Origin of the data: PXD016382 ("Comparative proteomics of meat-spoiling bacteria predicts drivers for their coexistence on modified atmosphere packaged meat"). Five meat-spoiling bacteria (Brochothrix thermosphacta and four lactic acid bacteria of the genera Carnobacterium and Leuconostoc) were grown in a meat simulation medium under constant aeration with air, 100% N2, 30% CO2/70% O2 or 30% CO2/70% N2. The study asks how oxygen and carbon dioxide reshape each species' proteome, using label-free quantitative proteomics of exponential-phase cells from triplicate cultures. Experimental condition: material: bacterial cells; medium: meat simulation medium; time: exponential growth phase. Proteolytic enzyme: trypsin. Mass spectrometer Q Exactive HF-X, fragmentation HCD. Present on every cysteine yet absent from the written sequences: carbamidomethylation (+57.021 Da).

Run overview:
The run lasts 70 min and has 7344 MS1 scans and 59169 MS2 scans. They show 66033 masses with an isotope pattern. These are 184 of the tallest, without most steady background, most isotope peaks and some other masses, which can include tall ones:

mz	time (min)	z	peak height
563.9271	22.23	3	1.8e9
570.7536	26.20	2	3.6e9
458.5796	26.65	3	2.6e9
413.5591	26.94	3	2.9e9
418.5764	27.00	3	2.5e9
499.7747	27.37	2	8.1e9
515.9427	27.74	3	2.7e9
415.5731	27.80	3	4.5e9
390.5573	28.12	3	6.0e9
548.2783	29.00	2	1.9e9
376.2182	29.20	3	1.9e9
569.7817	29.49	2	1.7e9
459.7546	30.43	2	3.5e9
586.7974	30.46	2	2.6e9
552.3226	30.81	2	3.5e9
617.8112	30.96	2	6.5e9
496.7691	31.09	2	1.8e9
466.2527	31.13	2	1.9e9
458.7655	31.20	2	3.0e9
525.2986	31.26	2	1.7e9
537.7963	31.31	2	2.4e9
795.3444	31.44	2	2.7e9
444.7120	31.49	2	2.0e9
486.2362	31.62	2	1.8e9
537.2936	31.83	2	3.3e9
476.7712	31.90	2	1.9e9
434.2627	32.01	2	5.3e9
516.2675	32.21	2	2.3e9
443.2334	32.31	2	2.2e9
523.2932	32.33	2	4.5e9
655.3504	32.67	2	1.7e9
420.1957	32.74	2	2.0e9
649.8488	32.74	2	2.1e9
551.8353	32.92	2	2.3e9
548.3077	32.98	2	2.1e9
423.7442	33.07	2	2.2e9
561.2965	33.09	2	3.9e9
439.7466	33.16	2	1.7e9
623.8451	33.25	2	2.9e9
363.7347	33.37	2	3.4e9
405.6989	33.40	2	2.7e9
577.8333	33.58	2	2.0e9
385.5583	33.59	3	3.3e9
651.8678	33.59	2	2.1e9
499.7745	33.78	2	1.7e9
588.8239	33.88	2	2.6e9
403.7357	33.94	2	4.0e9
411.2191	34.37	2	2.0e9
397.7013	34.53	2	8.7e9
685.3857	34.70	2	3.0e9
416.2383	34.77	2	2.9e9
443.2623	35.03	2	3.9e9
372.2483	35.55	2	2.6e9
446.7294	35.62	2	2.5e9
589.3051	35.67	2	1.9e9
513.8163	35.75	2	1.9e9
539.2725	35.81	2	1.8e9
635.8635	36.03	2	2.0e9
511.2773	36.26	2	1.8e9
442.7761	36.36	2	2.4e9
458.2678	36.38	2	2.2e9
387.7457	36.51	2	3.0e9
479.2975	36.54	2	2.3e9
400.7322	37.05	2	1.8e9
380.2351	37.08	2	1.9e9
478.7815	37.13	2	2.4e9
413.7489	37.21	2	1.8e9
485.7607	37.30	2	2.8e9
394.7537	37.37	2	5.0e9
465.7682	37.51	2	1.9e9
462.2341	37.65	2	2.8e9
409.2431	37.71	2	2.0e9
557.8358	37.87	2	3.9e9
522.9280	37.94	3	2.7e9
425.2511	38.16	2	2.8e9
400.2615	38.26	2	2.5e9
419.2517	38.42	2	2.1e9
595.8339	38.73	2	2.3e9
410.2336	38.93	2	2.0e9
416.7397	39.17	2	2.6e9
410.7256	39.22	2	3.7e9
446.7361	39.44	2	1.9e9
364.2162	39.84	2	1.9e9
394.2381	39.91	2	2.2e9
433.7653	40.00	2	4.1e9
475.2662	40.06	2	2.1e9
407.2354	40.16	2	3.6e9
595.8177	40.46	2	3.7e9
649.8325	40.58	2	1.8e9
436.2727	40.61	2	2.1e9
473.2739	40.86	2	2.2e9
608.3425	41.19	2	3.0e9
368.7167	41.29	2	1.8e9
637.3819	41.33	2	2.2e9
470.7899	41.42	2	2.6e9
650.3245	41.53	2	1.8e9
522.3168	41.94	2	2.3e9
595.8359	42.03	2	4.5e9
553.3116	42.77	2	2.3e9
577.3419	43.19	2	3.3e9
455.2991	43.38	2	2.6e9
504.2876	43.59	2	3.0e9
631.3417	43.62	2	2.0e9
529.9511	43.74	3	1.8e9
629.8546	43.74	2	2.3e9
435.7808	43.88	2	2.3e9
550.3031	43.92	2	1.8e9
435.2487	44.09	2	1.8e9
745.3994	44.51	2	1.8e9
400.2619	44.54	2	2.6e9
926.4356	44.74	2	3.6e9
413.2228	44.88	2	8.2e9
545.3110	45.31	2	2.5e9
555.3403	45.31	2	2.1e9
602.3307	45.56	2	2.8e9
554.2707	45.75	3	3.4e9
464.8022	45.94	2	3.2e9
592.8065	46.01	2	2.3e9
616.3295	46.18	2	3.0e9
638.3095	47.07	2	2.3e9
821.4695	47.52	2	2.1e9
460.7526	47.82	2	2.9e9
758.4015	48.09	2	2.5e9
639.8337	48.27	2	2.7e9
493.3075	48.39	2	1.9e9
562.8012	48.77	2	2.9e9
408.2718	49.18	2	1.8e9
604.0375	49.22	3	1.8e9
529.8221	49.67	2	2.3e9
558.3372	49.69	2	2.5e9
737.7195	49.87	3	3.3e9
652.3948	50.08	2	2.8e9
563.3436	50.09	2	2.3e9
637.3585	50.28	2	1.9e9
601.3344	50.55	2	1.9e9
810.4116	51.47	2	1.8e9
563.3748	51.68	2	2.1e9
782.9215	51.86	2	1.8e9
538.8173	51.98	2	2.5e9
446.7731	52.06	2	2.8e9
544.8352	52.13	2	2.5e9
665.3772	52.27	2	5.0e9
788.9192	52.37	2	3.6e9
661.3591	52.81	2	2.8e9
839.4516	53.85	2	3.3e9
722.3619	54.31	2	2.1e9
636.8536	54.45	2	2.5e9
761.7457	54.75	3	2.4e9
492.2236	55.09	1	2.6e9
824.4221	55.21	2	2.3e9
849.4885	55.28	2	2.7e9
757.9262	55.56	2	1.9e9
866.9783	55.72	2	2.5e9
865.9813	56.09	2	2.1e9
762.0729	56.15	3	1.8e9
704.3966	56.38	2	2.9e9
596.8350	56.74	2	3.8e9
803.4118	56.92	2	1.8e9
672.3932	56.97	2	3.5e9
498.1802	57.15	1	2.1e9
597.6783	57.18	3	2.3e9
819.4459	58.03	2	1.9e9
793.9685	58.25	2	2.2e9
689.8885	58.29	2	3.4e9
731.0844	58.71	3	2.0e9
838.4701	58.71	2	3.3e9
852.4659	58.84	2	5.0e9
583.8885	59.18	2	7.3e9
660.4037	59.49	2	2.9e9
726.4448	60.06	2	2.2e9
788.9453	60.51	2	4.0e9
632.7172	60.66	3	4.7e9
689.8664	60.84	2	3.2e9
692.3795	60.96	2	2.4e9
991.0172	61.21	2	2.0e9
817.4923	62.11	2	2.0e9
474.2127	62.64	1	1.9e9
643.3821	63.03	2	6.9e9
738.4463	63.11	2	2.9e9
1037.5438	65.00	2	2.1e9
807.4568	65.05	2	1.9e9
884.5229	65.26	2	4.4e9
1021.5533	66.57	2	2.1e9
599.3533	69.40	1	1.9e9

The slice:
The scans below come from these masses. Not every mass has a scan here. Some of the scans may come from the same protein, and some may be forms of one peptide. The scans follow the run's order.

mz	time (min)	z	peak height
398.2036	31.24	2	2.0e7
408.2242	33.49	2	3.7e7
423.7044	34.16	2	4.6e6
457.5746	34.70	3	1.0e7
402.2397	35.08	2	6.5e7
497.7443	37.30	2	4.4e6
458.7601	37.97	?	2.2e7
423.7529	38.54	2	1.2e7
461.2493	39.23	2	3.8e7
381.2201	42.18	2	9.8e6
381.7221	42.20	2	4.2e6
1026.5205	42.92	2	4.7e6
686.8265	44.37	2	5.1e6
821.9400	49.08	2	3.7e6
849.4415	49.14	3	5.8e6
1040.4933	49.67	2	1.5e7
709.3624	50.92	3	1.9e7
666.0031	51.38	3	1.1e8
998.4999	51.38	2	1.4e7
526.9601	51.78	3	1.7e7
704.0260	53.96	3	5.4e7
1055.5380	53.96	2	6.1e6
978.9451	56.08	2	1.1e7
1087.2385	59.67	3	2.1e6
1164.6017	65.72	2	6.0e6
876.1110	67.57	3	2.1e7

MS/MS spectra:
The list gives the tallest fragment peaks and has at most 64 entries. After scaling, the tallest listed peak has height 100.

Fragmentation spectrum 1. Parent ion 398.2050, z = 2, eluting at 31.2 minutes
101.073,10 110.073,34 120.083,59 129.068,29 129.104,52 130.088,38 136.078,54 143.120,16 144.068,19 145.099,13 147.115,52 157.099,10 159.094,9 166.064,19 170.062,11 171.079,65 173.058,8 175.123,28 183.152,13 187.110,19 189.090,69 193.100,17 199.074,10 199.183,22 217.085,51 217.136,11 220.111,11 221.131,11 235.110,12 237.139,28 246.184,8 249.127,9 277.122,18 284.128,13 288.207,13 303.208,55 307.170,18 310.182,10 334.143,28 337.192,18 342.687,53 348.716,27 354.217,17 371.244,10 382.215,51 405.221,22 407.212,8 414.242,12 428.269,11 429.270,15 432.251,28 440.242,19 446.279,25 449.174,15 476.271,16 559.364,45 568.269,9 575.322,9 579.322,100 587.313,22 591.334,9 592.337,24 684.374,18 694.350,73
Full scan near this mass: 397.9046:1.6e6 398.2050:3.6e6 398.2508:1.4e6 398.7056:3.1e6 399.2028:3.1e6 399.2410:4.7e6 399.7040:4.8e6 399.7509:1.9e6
ID: TDFEGVK
Assignment confidence: 99%
Annotated peaks:
y1 +K 147.115
y2 +V 246.184
y3 +G 303.208
y4 +E 432.251
y5 +F 579.322
y6 +D 694.350
b2 +TD 217.085
y1-H2O 129.104
y1-NH3 130.088
y4-H2O 414.242
b2-H2O 199.074
a2 189.090
internal-FEG 334.143
internal-DFEG 449.174
Imm-F 120.083

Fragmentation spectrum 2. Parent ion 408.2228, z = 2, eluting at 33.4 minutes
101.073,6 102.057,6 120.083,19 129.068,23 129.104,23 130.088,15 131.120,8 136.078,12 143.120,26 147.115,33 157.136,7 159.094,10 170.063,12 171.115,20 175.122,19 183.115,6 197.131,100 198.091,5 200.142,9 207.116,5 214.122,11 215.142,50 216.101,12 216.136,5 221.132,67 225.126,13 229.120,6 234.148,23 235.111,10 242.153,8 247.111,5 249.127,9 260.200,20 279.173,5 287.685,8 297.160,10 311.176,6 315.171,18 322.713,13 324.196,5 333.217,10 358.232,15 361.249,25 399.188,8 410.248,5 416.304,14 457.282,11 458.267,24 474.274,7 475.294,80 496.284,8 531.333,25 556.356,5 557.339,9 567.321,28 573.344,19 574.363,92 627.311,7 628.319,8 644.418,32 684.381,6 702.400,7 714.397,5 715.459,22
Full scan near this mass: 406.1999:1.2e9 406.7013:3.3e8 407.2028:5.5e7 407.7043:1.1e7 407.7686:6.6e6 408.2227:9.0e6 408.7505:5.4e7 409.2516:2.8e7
ID: TFAYVSK
Assignment confidence: 99%
Annotated peaks:
y1 +K 147.115
y2 +S 234.148
y3 +V 333.217
y4 +Y 496.284
y5 +A 567.321
y6 +F 714.397
b2 +TF 249.127
y1-H2O 129.104
y1-NH3 130.088
y2-H2O 216.136
a2 221.132
Imm-F 120.083
Imm-Y 136.078

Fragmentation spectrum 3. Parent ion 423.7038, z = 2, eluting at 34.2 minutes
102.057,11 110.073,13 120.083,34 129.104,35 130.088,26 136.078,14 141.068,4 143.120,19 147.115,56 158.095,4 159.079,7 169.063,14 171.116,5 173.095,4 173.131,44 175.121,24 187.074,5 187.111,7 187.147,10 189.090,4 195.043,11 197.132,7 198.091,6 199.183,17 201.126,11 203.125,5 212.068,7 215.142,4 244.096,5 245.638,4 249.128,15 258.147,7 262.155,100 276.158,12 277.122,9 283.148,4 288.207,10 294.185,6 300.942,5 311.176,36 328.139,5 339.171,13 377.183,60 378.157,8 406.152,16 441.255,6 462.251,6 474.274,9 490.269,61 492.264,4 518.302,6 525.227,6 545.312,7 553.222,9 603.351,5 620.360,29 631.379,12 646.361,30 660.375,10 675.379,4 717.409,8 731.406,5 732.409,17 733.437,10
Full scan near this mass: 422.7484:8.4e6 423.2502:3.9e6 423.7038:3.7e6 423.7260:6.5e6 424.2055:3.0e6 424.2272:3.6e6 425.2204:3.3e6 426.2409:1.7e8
ID: N[Ammonia-loss]NGHFFK
Assignment confidence: 25%
Alternative assignments: NN[Ammonia-loss]GHFFK (confidence 25%)
Annotated peaks under the best match:
y1 +K 147.115
y2 +F 294.185
y3 +F 441.255
b2 +N[Ammonia-loss]N 212.068
b4 +GH 406.152
b5 +F 553.222
y1-H2O 129.104
y1-NH3 130.088
b2-NH3 195.043
a4 378.157
a5 525.227
Imm-H 110.073
Imm-F 120.083

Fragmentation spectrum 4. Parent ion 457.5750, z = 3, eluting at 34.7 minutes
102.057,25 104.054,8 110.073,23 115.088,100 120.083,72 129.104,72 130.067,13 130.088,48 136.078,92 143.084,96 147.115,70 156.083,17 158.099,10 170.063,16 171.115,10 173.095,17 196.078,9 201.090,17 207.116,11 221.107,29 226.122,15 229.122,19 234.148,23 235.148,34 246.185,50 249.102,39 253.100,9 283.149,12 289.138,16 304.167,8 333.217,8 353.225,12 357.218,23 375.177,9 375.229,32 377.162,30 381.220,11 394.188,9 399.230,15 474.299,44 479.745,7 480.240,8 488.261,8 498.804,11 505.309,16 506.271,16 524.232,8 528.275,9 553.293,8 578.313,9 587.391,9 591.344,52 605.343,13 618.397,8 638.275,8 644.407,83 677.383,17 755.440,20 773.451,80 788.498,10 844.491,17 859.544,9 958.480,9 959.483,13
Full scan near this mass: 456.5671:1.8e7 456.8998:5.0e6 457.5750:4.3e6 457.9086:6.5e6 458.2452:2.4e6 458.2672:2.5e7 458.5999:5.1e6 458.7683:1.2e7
ID: [Gln->pyro-Glu]-QHQFNKVEMVK
Assignment confidence: 95%
Annotated peaks:
y1 +K 147.115
y2 +V 246.185
y4 +EM 506.271
y5 +V 605.343
b2 +[Gln->pyro-Glu]-QH 249.102
b3 +Q 377.162
b4 +F 524.232
b5 +N 638.275
y1-H2O 129.104
y1-NH3 130.088
y4-H2O 488.261
y9-NH3++ 553.293
b6-NH3++ 375.177
a2 221.107
internal-KVE 357.218
Imm-E 102.057
Imm-M 104.054
Imm-H 110.073
Imm-F 120.083

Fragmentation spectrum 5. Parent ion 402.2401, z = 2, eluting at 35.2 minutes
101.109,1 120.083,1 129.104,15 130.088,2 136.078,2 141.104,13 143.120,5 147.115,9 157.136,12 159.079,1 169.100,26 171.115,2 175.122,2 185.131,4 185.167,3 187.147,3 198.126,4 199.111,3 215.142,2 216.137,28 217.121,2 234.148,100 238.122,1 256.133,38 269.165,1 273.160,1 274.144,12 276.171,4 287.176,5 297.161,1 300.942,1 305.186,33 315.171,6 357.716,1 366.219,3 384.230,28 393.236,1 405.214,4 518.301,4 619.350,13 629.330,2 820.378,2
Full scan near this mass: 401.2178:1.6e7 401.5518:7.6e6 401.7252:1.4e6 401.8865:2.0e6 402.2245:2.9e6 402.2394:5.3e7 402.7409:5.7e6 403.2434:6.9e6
ID: ALTLETR
Assignment confidence: 90%
Annotated peaks:
y1 +R 175.122
y2 +T 276.171
y3 +E 405.214
y4 +L 518.301
y5 +T 619.350
b2 +AL 185.131
y6-H2O++ 357.716
a2 157.136
parent-H2O++ 393.236

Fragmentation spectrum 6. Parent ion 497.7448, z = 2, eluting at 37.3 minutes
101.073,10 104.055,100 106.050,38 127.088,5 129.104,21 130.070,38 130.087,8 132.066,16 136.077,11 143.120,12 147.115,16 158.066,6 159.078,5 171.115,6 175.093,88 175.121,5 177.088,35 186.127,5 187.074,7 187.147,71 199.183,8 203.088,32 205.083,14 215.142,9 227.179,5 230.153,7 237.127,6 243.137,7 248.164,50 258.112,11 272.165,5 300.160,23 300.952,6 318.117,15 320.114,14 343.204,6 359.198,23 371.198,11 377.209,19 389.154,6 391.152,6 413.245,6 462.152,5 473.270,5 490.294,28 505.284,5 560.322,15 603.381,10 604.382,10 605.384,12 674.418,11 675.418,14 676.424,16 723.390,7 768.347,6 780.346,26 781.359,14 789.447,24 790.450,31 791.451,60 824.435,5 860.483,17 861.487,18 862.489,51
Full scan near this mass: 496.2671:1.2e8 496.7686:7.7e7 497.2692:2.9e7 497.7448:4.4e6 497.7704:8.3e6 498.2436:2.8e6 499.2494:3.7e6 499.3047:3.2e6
ID: TICDWATK
Assignment confidence: 98%
Annotated peaks:
y1 +K 147.115
y2 +T 248.164
y4 +WA 505.284
y6 +CD 780.346
b2 +TI 215.142
y1-H2O 129.104
y1-NH3 130.087
y2-H2O 230.153
a2 187.147
Looks chimeric with: MADAIIETK (2+, m/z 496.27): b2 203.088, b3 318.117, y3 377.209, b4 389.154, y4 490.294, y5 603.381, y6 674.418, y7 789.447, y8 860.483

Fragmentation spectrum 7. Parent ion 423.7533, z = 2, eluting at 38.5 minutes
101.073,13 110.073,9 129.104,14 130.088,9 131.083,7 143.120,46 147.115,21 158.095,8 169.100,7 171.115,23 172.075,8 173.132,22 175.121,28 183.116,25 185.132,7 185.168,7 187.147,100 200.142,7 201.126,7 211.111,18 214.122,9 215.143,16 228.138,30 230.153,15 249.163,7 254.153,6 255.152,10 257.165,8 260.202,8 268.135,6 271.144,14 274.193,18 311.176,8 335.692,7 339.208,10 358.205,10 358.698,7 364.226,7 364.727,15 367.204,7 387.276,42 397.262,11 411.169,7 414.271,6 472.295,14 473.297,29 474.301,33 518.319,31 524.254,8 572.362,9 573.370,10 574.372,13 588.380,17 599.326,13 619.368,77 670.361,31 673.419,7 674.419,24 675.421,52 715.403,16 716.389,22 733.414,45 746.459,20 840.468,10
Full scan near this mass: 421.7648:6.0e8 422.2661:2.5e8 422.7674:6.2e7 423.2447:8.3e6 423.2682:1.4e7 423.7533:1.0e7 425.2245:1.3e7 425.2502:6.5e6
ID: LNTMIVR
Assignment confidence: 99%
Annotated peaks:
y1 +R 175.121
y2 +V 274.193
y3 +I 387.276
y4 +M 518.319
y5 +T 619.368
y6 +N 733.414
b2 +LN 228.138
y1-NH3 158.095
y2-NH3 257.165
y6-H2O 715.403
y6-NH3 716.389
y6-H2O++ 358.205
y6-NH3++ 358.698
b2-NH3 211.111
b3-H2O 311.176
a2 200.142

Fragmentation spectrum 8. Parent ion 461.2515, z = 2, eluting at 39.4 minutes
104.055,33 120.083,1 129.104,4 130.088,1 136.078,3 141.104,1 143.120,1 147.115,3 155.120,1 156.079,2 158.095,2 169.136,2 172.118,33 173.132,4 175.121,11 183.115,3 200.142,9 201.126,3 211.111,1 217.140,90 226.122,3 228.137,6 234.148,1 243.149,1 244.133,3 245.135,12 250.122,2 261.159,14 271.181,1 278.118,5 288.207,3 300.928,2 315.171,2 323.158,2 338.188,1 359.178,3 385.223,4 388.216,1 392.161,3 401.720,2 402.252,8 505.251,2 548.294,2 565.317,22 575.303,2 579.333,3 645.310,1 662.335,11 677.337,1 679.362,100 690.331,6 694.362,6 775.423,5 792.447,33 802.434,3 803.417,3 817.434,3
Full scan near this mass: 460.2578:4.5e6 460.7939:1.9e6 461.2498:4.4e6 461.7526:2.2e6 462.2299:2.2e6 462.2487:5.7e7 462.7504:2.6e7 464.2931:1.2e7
ID: NLDQLYR
Assignment confidence: 70%
Annotated peaks:
y1 +R 175.121
y2 +Y 338.188
y4 +QL 579.333
y5 +D 694.362
b2 +NL 228.137
y1-NH3 158.095
y5-NH3 677.337
b2-NH3 211.111
a2 200.142
a3 315.171
Imm-Y 136.078
Looks chimeric with: MLNYNIR (2+, m/z 462.25): b2 245.135, y2 288.207, b3 359.178, y3 402.252, y4 565.317, y5 679.362, y6 792.447

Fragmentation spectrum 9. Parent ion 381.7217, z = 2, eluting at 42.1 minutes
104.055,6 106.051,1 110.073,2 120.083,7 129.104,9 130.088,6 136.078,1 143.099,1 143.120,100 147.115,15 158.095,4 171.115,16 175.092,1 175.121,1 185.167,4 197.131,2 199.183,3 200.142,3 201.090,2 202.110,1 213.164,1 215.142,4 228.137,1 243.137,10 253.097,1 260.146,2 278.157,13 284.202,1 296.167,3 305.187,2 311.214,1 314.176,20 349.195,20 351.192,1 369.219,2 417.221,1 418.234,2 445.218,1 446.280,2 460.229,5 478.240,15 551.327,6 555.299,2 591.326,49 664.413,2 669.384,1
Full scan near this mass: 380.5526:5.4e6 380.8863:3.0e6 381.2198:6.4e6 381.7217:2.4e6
ID: GILEAMK with an M+1 precursor
Assignment confidence: 98%
Annotated peaks:
y1 +K 147.115
y2 +M 278.157
y3 +A 349.195
y4 +E 478.240
y5 +L 591.326
y5++ 296.167
b2 +GI 171.115
b3 +L 284.202
y1-H2O 129.104
y1-NH3 130.088
y2-H2O 260.146
y4-H2O 460.229
a2 143.120
internal-EA 201.090
internal-LE-CO 215.142
internal-LE 243.137
internal-LEA 314.176
internal-LEAM 445.218
Imm-M 104.055

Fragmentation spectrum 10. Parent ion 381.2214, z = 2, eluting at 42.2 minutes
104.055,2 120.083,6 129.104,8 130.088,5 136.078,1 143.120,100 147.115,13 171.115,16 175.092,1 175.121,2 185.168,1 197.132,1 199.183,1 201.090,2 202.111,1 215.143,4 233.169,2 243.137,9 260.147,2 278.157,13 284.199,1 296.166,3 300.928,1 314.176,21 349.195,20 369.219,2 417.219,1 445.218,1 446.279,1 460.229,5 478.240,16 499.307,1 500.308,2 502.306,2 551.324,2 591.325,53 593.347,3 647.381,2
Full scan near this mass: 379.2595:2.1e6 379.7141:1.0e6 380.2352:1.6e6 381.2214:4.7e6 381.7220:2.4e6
ID: GILEAMK
Assignment confidence: 90%
Annotated peaks:
y1 +K 147.115
y2 +M 278.157
y3 +A 349.195
y4 +E 478.240
y5 +L 591.325
y5++ 296.166
b2 +GI 171.115
b3 +L 284.199
y1-H2O 129.104
y1-NH3 130.088
y2-H2O 260.147
y4-H2O 460.229
a2 143.120
internal-EA 201.090
internal-LE-CO 215.143
internal-LE 243.137
internal-LEA 314.176
internal-LEAM 445.218
Imm-M 104.055

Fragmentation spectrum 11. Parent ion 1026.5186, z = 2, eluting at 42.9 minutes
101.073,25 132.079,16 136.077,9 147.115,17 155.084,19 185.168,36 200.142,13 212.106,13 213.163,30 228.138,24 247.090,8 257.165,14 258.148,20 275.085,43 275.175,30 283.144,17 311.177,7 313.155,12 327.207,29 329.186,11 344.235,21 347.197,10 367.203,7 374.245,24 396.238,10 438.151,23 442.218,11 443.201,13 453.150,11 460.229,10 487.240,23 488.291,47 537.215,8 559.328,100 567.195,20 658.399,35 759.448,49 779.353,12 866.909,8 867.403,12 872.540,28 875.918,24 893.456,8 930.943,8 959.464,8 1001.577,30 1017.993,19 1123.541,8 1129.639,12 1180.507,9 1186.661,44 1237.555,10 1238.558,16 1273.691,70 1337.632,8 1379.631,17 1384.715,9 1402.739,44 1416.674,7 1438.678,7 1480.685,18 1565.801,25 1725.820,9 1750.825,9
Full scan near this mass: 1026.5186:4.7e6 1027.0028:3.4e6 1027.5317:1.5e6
ID: VINCYESGQELTVANVQK
Assignment confidence: 99%
Annotated peaks:
y1 +K 147.115
y2 +Q 275.175
y3 +V 374.245
y4 +N 488.291
y5 +A 559.328
y6 +V 658.399
y7 +T 759.448
y8 +L 872.540
y9 +E 1001.577
y10 +Q 1129.639
y11 +G 1186.661
y12 +S 1273.691
y13 +E 1402.739
y14 +Y 1565.801
b2 +VI 213.163
b3 +N 327.207
b4 +C 487.240
b6 +YE 779.353
b10 1180.507
y2-H2O 257.165
y2-NH3 258.148
a2 185.168
internal-IN-CO 200.142
internal-IN 228.138
internal-NC-CO 247.090
internal-NC 275.085
internal-NCY 438.151
internal-CYE 453.150
internal-NCYE 567.195
Imm-Q 101.073
Imm-Y 136.077

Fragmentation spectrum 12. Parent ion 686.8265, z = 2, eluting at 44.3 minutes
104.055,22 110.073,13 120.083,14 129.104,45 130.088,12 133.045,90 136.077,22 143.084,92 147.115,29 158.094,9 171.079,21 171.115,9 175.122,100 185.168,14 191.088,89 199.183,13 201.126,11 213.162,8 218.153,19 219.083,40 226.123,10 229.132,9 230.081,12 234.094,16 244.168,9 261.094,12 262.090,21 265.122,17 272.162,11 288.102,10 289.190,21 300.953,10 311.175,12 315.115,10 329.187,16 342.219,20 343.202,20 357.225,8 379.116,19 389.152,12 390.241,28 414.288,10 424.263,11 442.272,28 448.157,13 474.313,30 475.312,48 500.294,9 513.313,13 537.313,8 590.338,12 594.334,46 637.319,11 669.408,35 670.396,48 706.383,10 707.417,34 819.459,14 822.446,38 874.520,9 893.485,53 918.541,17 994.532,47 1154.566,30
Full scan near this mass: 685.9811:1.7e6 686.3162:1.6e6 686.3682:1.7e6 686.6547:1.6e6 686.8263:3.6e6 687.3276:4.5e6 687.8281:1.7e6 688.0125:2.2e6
ID: SMCTADLGFTAAK
Assignment confidence: 99%
Annotated peaks:
y1 +K 147.115
y2 +A 218.153
y3 +A 289.190
y4 +T 390.241
y5 +F 537.313
y6 +G 594.334
y7 +L 707.417
y8 +D 822.446
y9 +A 893.485
y10 +T 994.532
y11 +C 1154.566
b2 +SM 219.083
b3 +C 379.116
y1-H2O 129.104
y1-NH3 130.088
y2-NH3 201.126
y3-NH3 272.162
a2 191.088
internal-CTAD 448.157
Imm-M 104.055
Imm-F 120.083
Imm-C(cam) 133.045

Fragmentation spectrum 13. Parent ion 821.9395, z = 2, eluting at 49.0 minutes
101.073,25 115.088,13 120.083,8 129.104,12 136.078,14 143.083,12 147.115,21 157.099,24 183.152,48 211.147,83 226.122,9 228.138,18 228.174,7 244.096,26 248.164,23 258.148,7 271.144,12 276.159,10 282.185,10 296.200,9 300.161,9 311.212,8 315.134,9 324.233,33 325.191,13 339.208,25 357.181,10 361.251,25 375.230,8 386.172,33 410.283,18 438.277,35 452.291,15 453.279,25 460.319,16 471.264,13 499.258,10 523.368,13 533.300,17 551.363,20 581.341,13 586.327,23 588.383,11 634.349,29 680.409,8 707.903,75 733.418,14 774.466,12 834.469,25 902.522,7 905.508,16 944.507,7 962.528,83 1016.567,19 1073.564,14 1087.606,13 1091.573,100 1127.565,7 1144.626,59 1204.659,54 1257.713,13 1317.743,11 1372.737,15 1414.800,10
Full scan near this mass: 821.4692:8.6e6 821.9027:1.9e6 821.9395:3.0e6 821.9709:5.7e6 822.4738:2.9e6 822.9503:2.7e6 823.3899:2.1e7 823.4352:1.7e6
ID: AAQDLGANQWQVLTK
Assignment confidence: 99%
Annotated peaks:
y1 +K 147.115
y2 +T 248.164
y3 +L 361.251
y4 +V 460.319
y5 +Q 588.383
y6 +W 774.466
y7 +Q 902.522
y8 +N 1016.567
y9 +A 1087.606
y10 +G 1144.626
y11 +L 1257.713
y12 +D 1372.737
b2 +AA 143.083
b3 +Q 271.144
b4 +D 386.172
b5 +L 499.258
y1-H2O 129.104
a2 115.088
a5 471.264
internal-AQD 315.134
internal-QDL 357.181
Imm-Q 101.073
Looks chimeric with: VGAPLIEGATVTGTVEK (2+, m/z 821.47): b2 157.099, b3 228.138, y2 276.159, b4 325.191, y3 375.230, b5 438.277, y5 533.300, b6 551.363, y6 634.349, b7 680.409, y7 733.418, y8 834.469, y9 905.508, y10 962.528, y11 1091.573, y12 1204.659, y13 1317.743, y14 1414.800

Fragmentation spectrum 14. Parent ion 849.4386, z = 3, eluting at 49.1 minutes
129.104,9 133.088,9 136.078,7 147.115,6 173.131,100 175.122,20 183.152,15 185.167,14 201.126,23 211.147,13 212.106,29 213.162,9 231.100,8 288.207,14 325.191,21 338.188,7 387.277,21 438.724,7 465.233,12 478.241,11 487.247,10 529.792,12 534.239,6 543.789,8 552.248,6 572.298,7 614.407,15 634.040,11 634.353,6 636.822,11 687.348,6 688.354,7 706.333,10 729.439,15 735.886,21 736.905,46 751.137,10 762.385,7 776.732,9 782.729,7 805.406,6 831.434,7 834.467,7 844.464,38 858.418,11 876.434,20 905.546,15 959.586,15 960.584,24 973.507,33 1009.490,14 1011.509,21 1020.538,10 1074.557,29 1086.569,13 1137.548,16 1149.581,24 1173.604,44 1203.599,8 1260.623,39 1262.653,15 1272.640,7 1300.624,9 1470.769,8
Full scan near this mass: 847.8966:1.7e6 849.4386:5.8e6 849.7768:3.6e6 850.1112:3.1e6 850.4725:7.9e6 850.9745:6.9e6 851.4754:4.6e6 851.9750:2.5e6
ID: SIPNIPHESTPIGETEDDNIVIR
Assignment confidence: 99%
Annotated peaks:
y1 +R 175.122
y2 +I 288.207
y3 +V 387.277
y5 +NI 614.407
y6 +D 729.439
y7 +D 844.464
y8 +E 973.507
y9 +T 1074.557
y10 +E 1203.599
y11 +G 1260.623
y13 +PI 1470.769
y13++ 735.886
y18++ 1011.509
b2 +SI 201.126
b11 1173.604
a2 173.131
internal-IP-CO 183.152
internal-IV-CO 185.167
internal-IP 211.147
internal-PN 212.106
internal-IV 213.162
internal-ET 231.100
internal-IPN 325.191
internal-PHEST 552.248
internal-PNIPHE 688.354

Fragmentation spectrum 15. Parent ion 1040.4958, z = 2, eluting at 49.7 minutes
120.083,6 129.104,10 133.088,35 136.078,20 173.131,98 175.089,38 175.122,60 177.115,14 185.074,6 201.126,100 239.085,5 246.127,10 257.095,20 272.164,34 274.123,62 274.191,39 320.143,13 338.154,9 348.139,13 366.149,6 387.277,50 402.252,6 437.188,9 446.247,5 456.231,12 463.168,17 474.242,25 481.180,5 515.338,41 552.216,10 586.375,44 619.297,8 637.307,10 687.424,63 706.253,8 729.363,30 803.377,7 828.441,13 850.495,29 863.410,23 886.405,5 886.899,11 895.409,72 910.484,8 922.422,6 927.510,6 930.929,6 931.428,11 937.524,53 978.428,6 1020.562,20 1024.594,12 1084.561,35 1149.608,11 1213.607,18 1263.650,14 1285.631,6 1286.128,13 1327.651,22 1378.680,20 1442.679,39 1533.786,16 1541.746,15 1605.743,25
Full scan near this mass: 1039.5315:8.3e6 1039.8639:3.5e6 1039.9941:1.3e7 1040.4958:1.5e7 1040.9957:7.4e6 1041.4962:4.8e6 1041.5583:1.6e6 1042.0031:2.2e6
ID: no peptide assigned

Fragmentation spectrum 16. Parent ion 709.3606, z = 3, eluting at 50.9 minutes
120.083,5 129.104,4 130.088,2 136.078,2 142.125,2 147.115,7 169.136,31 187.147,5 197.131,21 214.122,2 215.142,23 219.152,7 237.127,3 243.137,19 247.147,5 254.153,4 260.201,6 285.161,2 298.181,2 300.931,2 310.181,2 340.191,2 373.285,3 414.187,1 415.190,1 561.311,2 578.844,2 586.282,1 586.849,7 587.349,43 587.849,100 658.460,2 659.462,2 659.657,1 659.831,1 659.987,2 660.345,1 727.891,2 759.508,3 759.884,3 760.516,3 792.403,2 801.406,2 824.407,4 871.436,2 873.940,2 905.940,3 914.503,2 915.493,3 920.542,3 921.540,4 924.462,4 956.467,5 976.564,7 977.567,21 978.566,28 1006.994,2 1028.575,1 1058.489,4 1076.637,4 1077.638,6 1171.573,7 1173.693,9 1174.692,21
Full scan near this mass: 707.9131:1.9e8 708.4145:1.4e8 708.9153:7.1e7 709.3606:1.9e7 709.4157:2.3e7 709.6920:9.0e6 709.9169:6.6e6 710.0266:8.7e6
ID: LTTYEFDRPAIFNTM[Oxidation]YK
Assignment confidence: 90%
Annotated peaks:
y1 +K 147.115
y2 +Y 310.181
y12++ 759.884
y13++ +E 824.407
y14++ +Y 905.940
y15++ +T 956.467
y16++ +T 1006.994
b2 +LT 215.142
y1-H2O 129.104
y1-NH3 130.088
y13-CH4SO++ 792.403
y14-CH4SO++ 873.940
y15-CH4SO++ 924.462
b2-H2O 197.131
b3-H2O 298.181
a2 187.147
Imm-F 120.083
Imm-Y 136.078
Looks chimeric with: IEPVGCTATIILK (2+, m/z 707.91): b2 243.137, y2 260.201, b3 340.191, y3 373.285, y6 658.460, y7 759.508, y9 976.564

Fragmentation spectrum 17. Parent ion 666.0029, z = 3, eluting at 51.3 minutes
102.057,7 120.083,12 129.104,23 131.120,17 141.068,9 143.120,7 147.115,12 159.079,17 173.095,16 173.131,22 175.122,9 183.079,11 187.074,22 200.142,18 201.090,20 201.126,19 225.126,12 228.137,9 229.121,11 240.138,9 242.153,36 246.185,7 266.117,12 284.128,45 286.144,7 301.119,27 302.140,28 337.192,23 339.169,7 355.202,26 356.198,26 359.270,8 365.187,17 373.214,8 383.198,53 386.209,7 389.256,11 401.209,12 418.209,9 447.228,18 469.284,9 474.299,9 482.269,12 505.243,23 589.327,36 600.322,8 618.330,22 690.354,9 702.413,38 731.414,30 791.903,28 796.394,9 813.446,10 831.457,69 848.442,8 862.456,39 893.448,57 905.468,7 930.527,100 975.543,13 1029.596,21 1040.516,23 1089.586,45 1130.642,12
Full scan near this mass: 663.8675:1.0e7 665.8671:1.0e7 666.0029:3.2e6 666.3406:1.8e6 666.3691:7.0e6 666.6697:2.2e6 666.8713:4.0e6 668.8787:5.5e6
ID: GENLGDLEKFPEYDTLR
Assignment confidence: 99%
Annotated peaks:
y1 +R 175.122
y3 +TL 389.256
y6 +EYD 796.394
y7 +P 893.448
y7++ 447.228
y8 +F 1040.516
y13++ 791.903
y14++ +L 848.442
y15++ +N 905.468
b2 +GE 187.074
b3 +N 301.119
a2 159.079
Imm-E 102.057
Imm-F 120.083

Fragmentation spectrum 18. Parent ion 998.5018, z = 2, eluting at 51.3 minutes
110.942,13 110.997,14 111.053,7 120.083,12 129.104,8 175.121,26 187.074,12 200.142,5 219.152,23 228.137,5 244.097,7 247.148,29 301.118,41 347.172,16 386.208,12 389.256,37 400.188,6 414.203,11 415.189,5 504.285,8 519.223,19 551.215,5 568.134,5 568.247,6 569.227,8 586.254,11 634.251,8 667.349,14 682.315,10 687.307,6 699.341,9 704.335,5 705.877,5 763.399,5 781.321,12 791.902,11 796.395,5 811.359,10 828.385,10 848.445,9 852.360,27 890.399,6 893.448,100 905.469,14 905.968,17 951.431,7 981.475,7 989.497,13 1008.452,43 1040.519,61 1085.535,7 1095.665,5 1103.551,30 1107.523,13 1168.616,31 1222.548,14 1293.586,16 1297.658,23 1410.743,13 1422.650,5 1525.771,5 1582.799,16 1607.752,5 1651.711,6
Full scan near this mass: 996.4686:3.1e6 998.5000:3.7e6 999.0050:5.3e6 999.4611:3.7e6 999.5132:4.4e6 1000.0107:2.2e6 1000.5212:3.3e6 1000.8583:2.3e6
Same neutral mass as scan 17, in a different charge state and at about the same time. Recurring here: scan 17's y1, y3, y6, y7, y8, y13++, y14++ and y15++.
ID: GENLGDLEKFPEYDTLR
Assignment confidence: 99%
Annotated peaks:
y1 +R 175.121
y3 +TL 389.256
y4 +D 504.285
y5 +Y 667.349
y6 +E 796.395
y7 +P 893.448
y8 +F 1040.519
y9 +K 1168.616
y10 +E 1297.658
y11 +L 1410.743
y11++ 705.877
y12 +D 1525.771
y13 +G 1582.799
y13++ 791.902
y14++ +L 848.445
y15++ +N 905.469
b2 +GE 187.074
b3 +N 301.118
b4 +L 414.203
b6 +GD 586.254
b7 +L 699.341
b8 +E 828.385
b10 +KF 1103.551
b14 1607.752
b6-H2O 568.247
b6-NH3 569.227
b7-NH3 682.315
b8-NH3 811.359
b10-H2O 1085.535
a4 386.208
parent-H2O++ 989.497
internal-NL-CO 200.142
internal-NL 228.137
internal-EN 244.097
internal-NLGD 400.188
internal-GDLE 415.189
Imm-F 120.083
y15++ isotope 905.968

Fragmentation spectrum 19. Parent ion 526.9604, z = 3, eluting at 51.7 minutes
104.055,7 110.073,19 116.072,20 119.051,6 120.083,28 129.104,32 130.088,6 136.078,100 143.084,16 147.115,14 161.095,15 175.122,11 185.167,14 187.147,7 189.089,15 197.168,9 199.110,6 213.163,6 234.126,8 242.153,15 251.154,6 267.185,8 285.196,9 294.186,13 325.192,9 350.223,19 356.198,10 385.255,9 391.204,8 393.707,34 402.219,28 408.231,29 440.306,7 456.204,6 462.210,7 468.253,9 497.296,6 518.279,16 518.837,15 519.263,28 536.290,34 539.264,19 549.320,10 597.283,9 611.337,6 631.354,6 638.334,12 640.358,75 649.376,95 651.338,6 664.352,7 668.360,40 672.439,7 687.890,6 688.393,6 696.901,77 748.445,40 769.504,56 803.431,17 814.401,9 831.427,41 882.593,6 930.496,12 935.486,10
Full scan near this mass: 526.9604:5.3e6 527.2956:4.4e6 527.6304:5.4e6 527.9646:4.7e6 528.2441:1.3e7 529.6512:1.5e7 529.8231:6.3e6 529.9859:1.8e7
ID: VLHFNGYVLQNFK
Assignment confidence: 99%
Annotated peaks:
y1 +K 147.115
y2 +F 294.186
y3 +N 408.231
y4 +Q 536.290
y5 +L 649.376
y5++ 325.192
y6 +V 748.445
b2 +VL 213.163
b3 +H 350.223
b4 +F 497.296
b5 +N 611.337
b6 +G 668.360
b7 +Y 831.427
b8 +V 930.496
y1-H2O 129.104
y1-NH3 130.088
y3-NH3 391.204
y4-H2O 518.279
y4-NH3 519.263
b6-NH3 651.338
b7-NH3 814.401
a2 185.167
a7 803.431
internal-LQ 242.153
internal-LH 251.154
internal-LQN 356.198
internal-HFNG 456.204
Imm-H 110.073
Imm-F 120.083
Imm-Y 136.078

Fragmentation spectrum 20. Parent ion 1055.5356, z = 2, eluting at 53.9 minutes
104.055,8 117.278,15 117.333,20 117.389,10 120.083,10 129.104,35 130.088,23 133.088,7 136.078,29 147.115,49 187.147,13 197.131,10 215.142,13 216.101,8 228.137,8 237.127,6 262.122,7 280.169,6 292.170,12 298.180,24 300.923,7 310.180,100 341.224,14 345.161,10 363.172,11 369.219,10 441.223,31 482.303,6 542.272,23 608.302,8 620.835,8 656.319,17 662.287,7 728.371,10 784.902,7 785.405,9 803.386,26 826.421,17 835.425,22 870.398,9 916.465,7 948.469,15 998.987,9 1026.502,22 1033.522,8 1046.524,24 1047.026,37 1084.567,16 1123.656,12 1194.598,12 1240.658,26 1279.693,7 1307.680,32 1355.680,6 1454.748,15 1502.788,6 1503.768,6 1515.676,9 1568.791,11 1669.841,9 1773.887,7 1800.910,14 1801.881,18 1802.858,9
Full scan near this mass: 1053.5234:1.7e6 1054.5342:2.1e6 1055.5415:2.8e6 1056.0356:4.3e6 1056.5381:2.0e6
Relative to scan 16, this peptide measures about 16.00 Da lighter. Shared peaks include that scan's b2, y1 and y2. Moved by the same mass, divided by the ion's charge: that scan's y15++ to 948.469, y16++ to 998.987.
ID: LTTYEFDRPAIFNTMYK
Assignment confidence: 99%
Annotated peaks:
y1 +K 147.115
y2 +Y 310.180
y3 +M 441.223
y4 +T 542.272
y5 +N 656.319
y6 +F 803.386
y7 +I 916.465
y9 +PA 1084.567
y10 +R 1240.658
y10++ 620.835
y11 +D 1355.680
y15++ 948.469
y16++ +T 998.987
b2 +LT 215.142
b5 +TYE 608.302
b7 +FD 870.398
b8 +R 1026.502
b10 +PA 1194.598
b11 +I 1307.680
b12 +F 1454.748
b13 +N 1568.791
b13++ 784.902
b14 +T 1669.841
b14++ 835.425
y1-H2O 129.104
y1-NH3 130.088
y2-H2O 292.170
b2-H2O 197.131
b3-H2O 298.180
b14-H2O++ 826.421
a2 187.147
a11 1279.693
parent-H2O++ 1046.524
parent-NH3++ 1047.026
internal-NT 216.101
internal-FN 262.122
internal-FNT-H2O 345.161
internal-FNT 363.172
Imm-M 104.055
Imm-F 120.083
Imm-Y 136.078
b13++ isotope 785.405

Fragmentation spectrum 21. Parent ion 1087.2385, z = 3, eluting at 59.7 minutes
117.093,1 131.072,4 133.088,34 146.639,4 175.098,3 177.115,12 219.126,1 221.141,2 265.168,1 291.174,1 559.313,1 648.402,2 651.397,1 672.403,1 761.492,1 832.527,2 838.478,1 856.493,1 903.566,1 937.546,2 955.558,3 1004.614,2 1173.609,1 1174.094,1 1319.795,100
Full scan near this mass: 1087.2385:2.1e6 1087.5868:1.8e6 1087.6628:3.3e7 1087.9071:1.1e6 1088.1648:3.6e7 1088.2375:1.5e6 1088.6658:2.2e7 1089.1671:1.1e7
ID: not identified

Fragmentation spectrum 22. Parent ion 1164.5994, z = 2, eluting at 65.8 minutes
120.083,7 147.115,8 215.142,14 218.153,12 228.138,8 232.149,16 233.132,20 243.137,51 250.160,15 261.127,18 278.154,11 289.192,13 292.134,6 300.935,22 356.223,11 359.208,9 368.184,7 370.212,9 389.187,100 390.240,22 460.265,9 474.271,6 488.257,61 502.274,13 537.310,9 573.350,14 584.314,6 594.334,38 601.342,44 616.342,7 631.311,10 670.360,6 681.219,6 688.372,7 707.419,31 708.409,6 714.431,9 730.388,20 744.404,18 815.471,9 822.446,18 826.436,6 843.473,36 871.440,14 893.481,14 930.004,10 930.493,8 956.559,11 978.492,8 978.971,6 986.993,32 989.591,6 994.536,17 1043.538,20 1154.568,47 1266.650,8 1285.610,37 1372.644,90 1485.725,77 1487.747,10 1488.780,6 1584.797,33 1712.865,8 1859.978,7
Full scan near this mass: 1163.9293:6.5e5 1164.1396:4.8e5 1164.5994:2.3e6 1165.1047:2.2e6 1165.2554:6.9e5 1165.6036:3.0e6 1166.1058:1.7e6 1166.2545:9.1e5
Relative to scan 12, this peptide measures about 955.55 Da heavier. The peaks in common include that scan's y4, y5, y6, y7, y8, y9, y10 and y11.
ID: LELPYQVLSMCTADLGFTAAK
Assignment confidence: 99%
Annotated peaks:
y1 +K 147.115
y2 +A 218.153
y3 +A 289.192
y4 +T 390.240
y5 +F 537.310
y6 +G 594.334
y7 +L 707.419
y8 +D 822.446
y9 +A 893.481
y10 +T 994.536
y11 +C 1154.568
y12 +M 1285.610
y13 +S 1372.644
y14 +L 1485.725
y15 +V 1584.797
y16 +Q 1712.865
y18++ +PY 986.993
y19++ +L 1043.538
b2 +LE 243.137
b3 +L 356.223
b5 +PY 616.342
b6 +Q 744.404
b7 +V 843.473
b8 +L 956.559
a2 215.142
internal-QV 228.138
internal-PY-CO 233.132
internal-PY 261.127
internal-YQ 292.134
internal-PYQ 389.187
internal-PYQV 488.257
internal-LPYQ 502.274
internal-PYQVL 601.342
internal-PYQVLS 688.372
Imm-F 120.083

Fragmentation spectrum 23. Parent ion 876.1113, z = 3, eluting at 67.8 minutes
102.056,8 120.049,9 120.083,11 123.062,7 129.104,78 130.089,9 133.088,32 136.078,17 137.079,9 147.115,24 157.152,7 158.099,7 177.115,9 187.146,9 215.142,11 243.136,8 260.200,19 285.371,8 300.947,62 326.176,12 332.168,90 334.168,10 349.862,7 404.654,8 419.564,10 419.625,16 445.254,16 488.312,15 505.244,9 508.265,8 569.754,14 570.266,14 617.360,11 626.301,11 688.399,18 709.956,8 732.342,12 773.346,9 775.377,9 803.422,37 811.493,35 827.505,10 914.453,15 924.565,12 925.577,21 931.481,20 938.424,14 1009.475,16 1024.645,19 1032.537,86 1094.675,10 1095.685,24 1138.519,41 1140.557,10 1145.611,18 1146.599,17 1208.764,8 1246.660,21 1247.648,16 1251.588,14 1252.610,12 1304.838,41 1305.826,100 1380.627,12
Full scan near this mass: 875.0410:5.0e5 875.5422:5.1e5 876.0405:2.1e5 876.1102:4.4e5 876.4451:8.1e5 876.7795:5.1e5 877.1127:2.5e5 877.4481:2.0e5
ID: FAKPEDSYAELETLTQDAEDILK
Assignment confidence: 99%
Annotated peaks:
y1 +K 147.115
y2 +L 260.200
y3++ +I 187.146
y4 +D 488.312
y5 +E 617.360
y6 +A 688.399
y7 +D 803.422
y8 +Q 931.481
y9 +T 1032.537
y10 +L 1145.611
y11 +T 1246.660
y20++ 1140.557
b7 775.377
b8 +Y 938.424
b9 +A 1009.475
b9++ 505.244
b10 +E 1138.519
b10++ 569.754
b11 +L 1251.588
b11++ 626.301
b12 +E 1380.627
y1-H2O 129.104
y1-NH3 130.089
y8-NH3 914.453
y9-NH3++ 508.265
b13-H2O++ 732.342
Imm-E 102.056
Imm-F 120.083
Imm-Y 136.078

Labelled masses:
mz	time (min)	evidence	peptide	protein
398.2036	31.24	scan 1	TDFEGVK	serS
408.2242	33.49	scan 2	TFAYVSK	Bifunctional oligoribonuclease/PAP phosphatase NrnA (A0A1D2K8M1)
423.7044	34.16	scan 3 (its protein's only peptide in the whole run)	N[Ammonia-loss]NGHFFK (only a guess)	Class Ib ribonucleoside-diphosphate reductase assembly flavoprotein NrdI (A0A1D2K882), if the peptide is right (rests on one peptide)
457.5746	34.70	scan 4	[Gln->pyro-Glu]-QHQFNKVEMVK	serS
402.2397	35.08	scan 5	ALTLETR	aroE
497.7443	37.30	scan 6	TICDWATK	tag
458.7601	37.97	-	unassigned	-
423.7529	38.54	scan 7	LNTMIVR	tag
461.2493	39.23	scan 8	NLDQLYR (uncertain)	sufU, if the peptide is right
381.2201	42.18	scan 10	GILEAMK	aroE
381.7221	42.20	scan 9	GILEAMK with an M+1 precursor	aroE
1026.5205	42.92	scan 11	VINCYESGQELTVANVQK	DUF1385 domain-containing protein (A0A2X0RZM5)
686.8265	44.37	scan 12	SMCTADLGFTAAK	serS
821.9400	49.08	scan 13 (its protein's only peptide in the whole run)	AAQDLGANQWQVLTK	potC (rests on one peptide)
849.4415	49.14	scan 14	SIPNIPHESTPIGETEDDNIVIR	serS
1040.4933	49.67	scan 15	unassigned	-
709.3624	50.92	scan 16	LTTYEFDRPAIFNTM[Oxidation]YK	Bifunctional oligoribonuclease/PAP phosphatase NrnA (A0A1D2K8M1)
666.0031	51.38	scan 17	GENLGDLEKFPEYDTLR	serS
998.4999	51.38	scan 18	GENLGDLEKFPEYDTLR	serS
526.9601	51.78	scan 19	VLHFNGYVLQNFK	Bifunctional oligoribonuclease/PAP phosphatase NrnA (A0A1D2K8M1)
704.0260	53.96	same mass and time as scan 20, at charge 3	LTTYEFDRPAIFNTMYK	Bifunctional oligoribonuclease/PAP phosphatase NrnA (A0A1D2K8M1)
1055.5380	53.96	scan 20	LTTYEFDRPAIFNTMYK	Bifunctional oligoribonuclease/PAP phosphatase NrnA (A0A1D2K8M1)
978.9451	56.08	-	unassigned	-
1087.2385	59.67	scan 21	unassigned	-
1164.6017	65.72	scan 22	LELPYQVLSMCTADLGFTAAK	serS
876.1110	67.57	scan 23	FAKPEDSYAELETLTQDAEDILK	serS

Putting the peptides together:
- Scans 1, 4, 12, 14, 17, 18, 22 and 23: 7 peptides of Serine--tRNA ligase (serS, A0A1D2L135). These scans cover residues 9-15, 22-38, 103-125, 278-311 and 313-333 of its 424 residues.
- Scans 2, 16, 19 and 20: 3 peptides of Bifunctional oligoribonuclease/PAP phosphatase NrnA (CNY62_08760, A0A1D2K8M1). These scans cover residues 168-191 and 196-208 of its 309 residues.
- Scans 5, 9 and 10: 2 peptides of Shikimate dehydrogenase (NADP(+)) (aroE, A0A1D2LAQ0). These scans cover residues 116-122 and 134-140 of its 273 residues.
- Scans 6 and 7: 2 peptides of 3-methyl-adenine DNA glycosylase I, constitutive (tag, A0A1D2K642). These scans cover residues 2-9 and 82-88 of its 188 residues.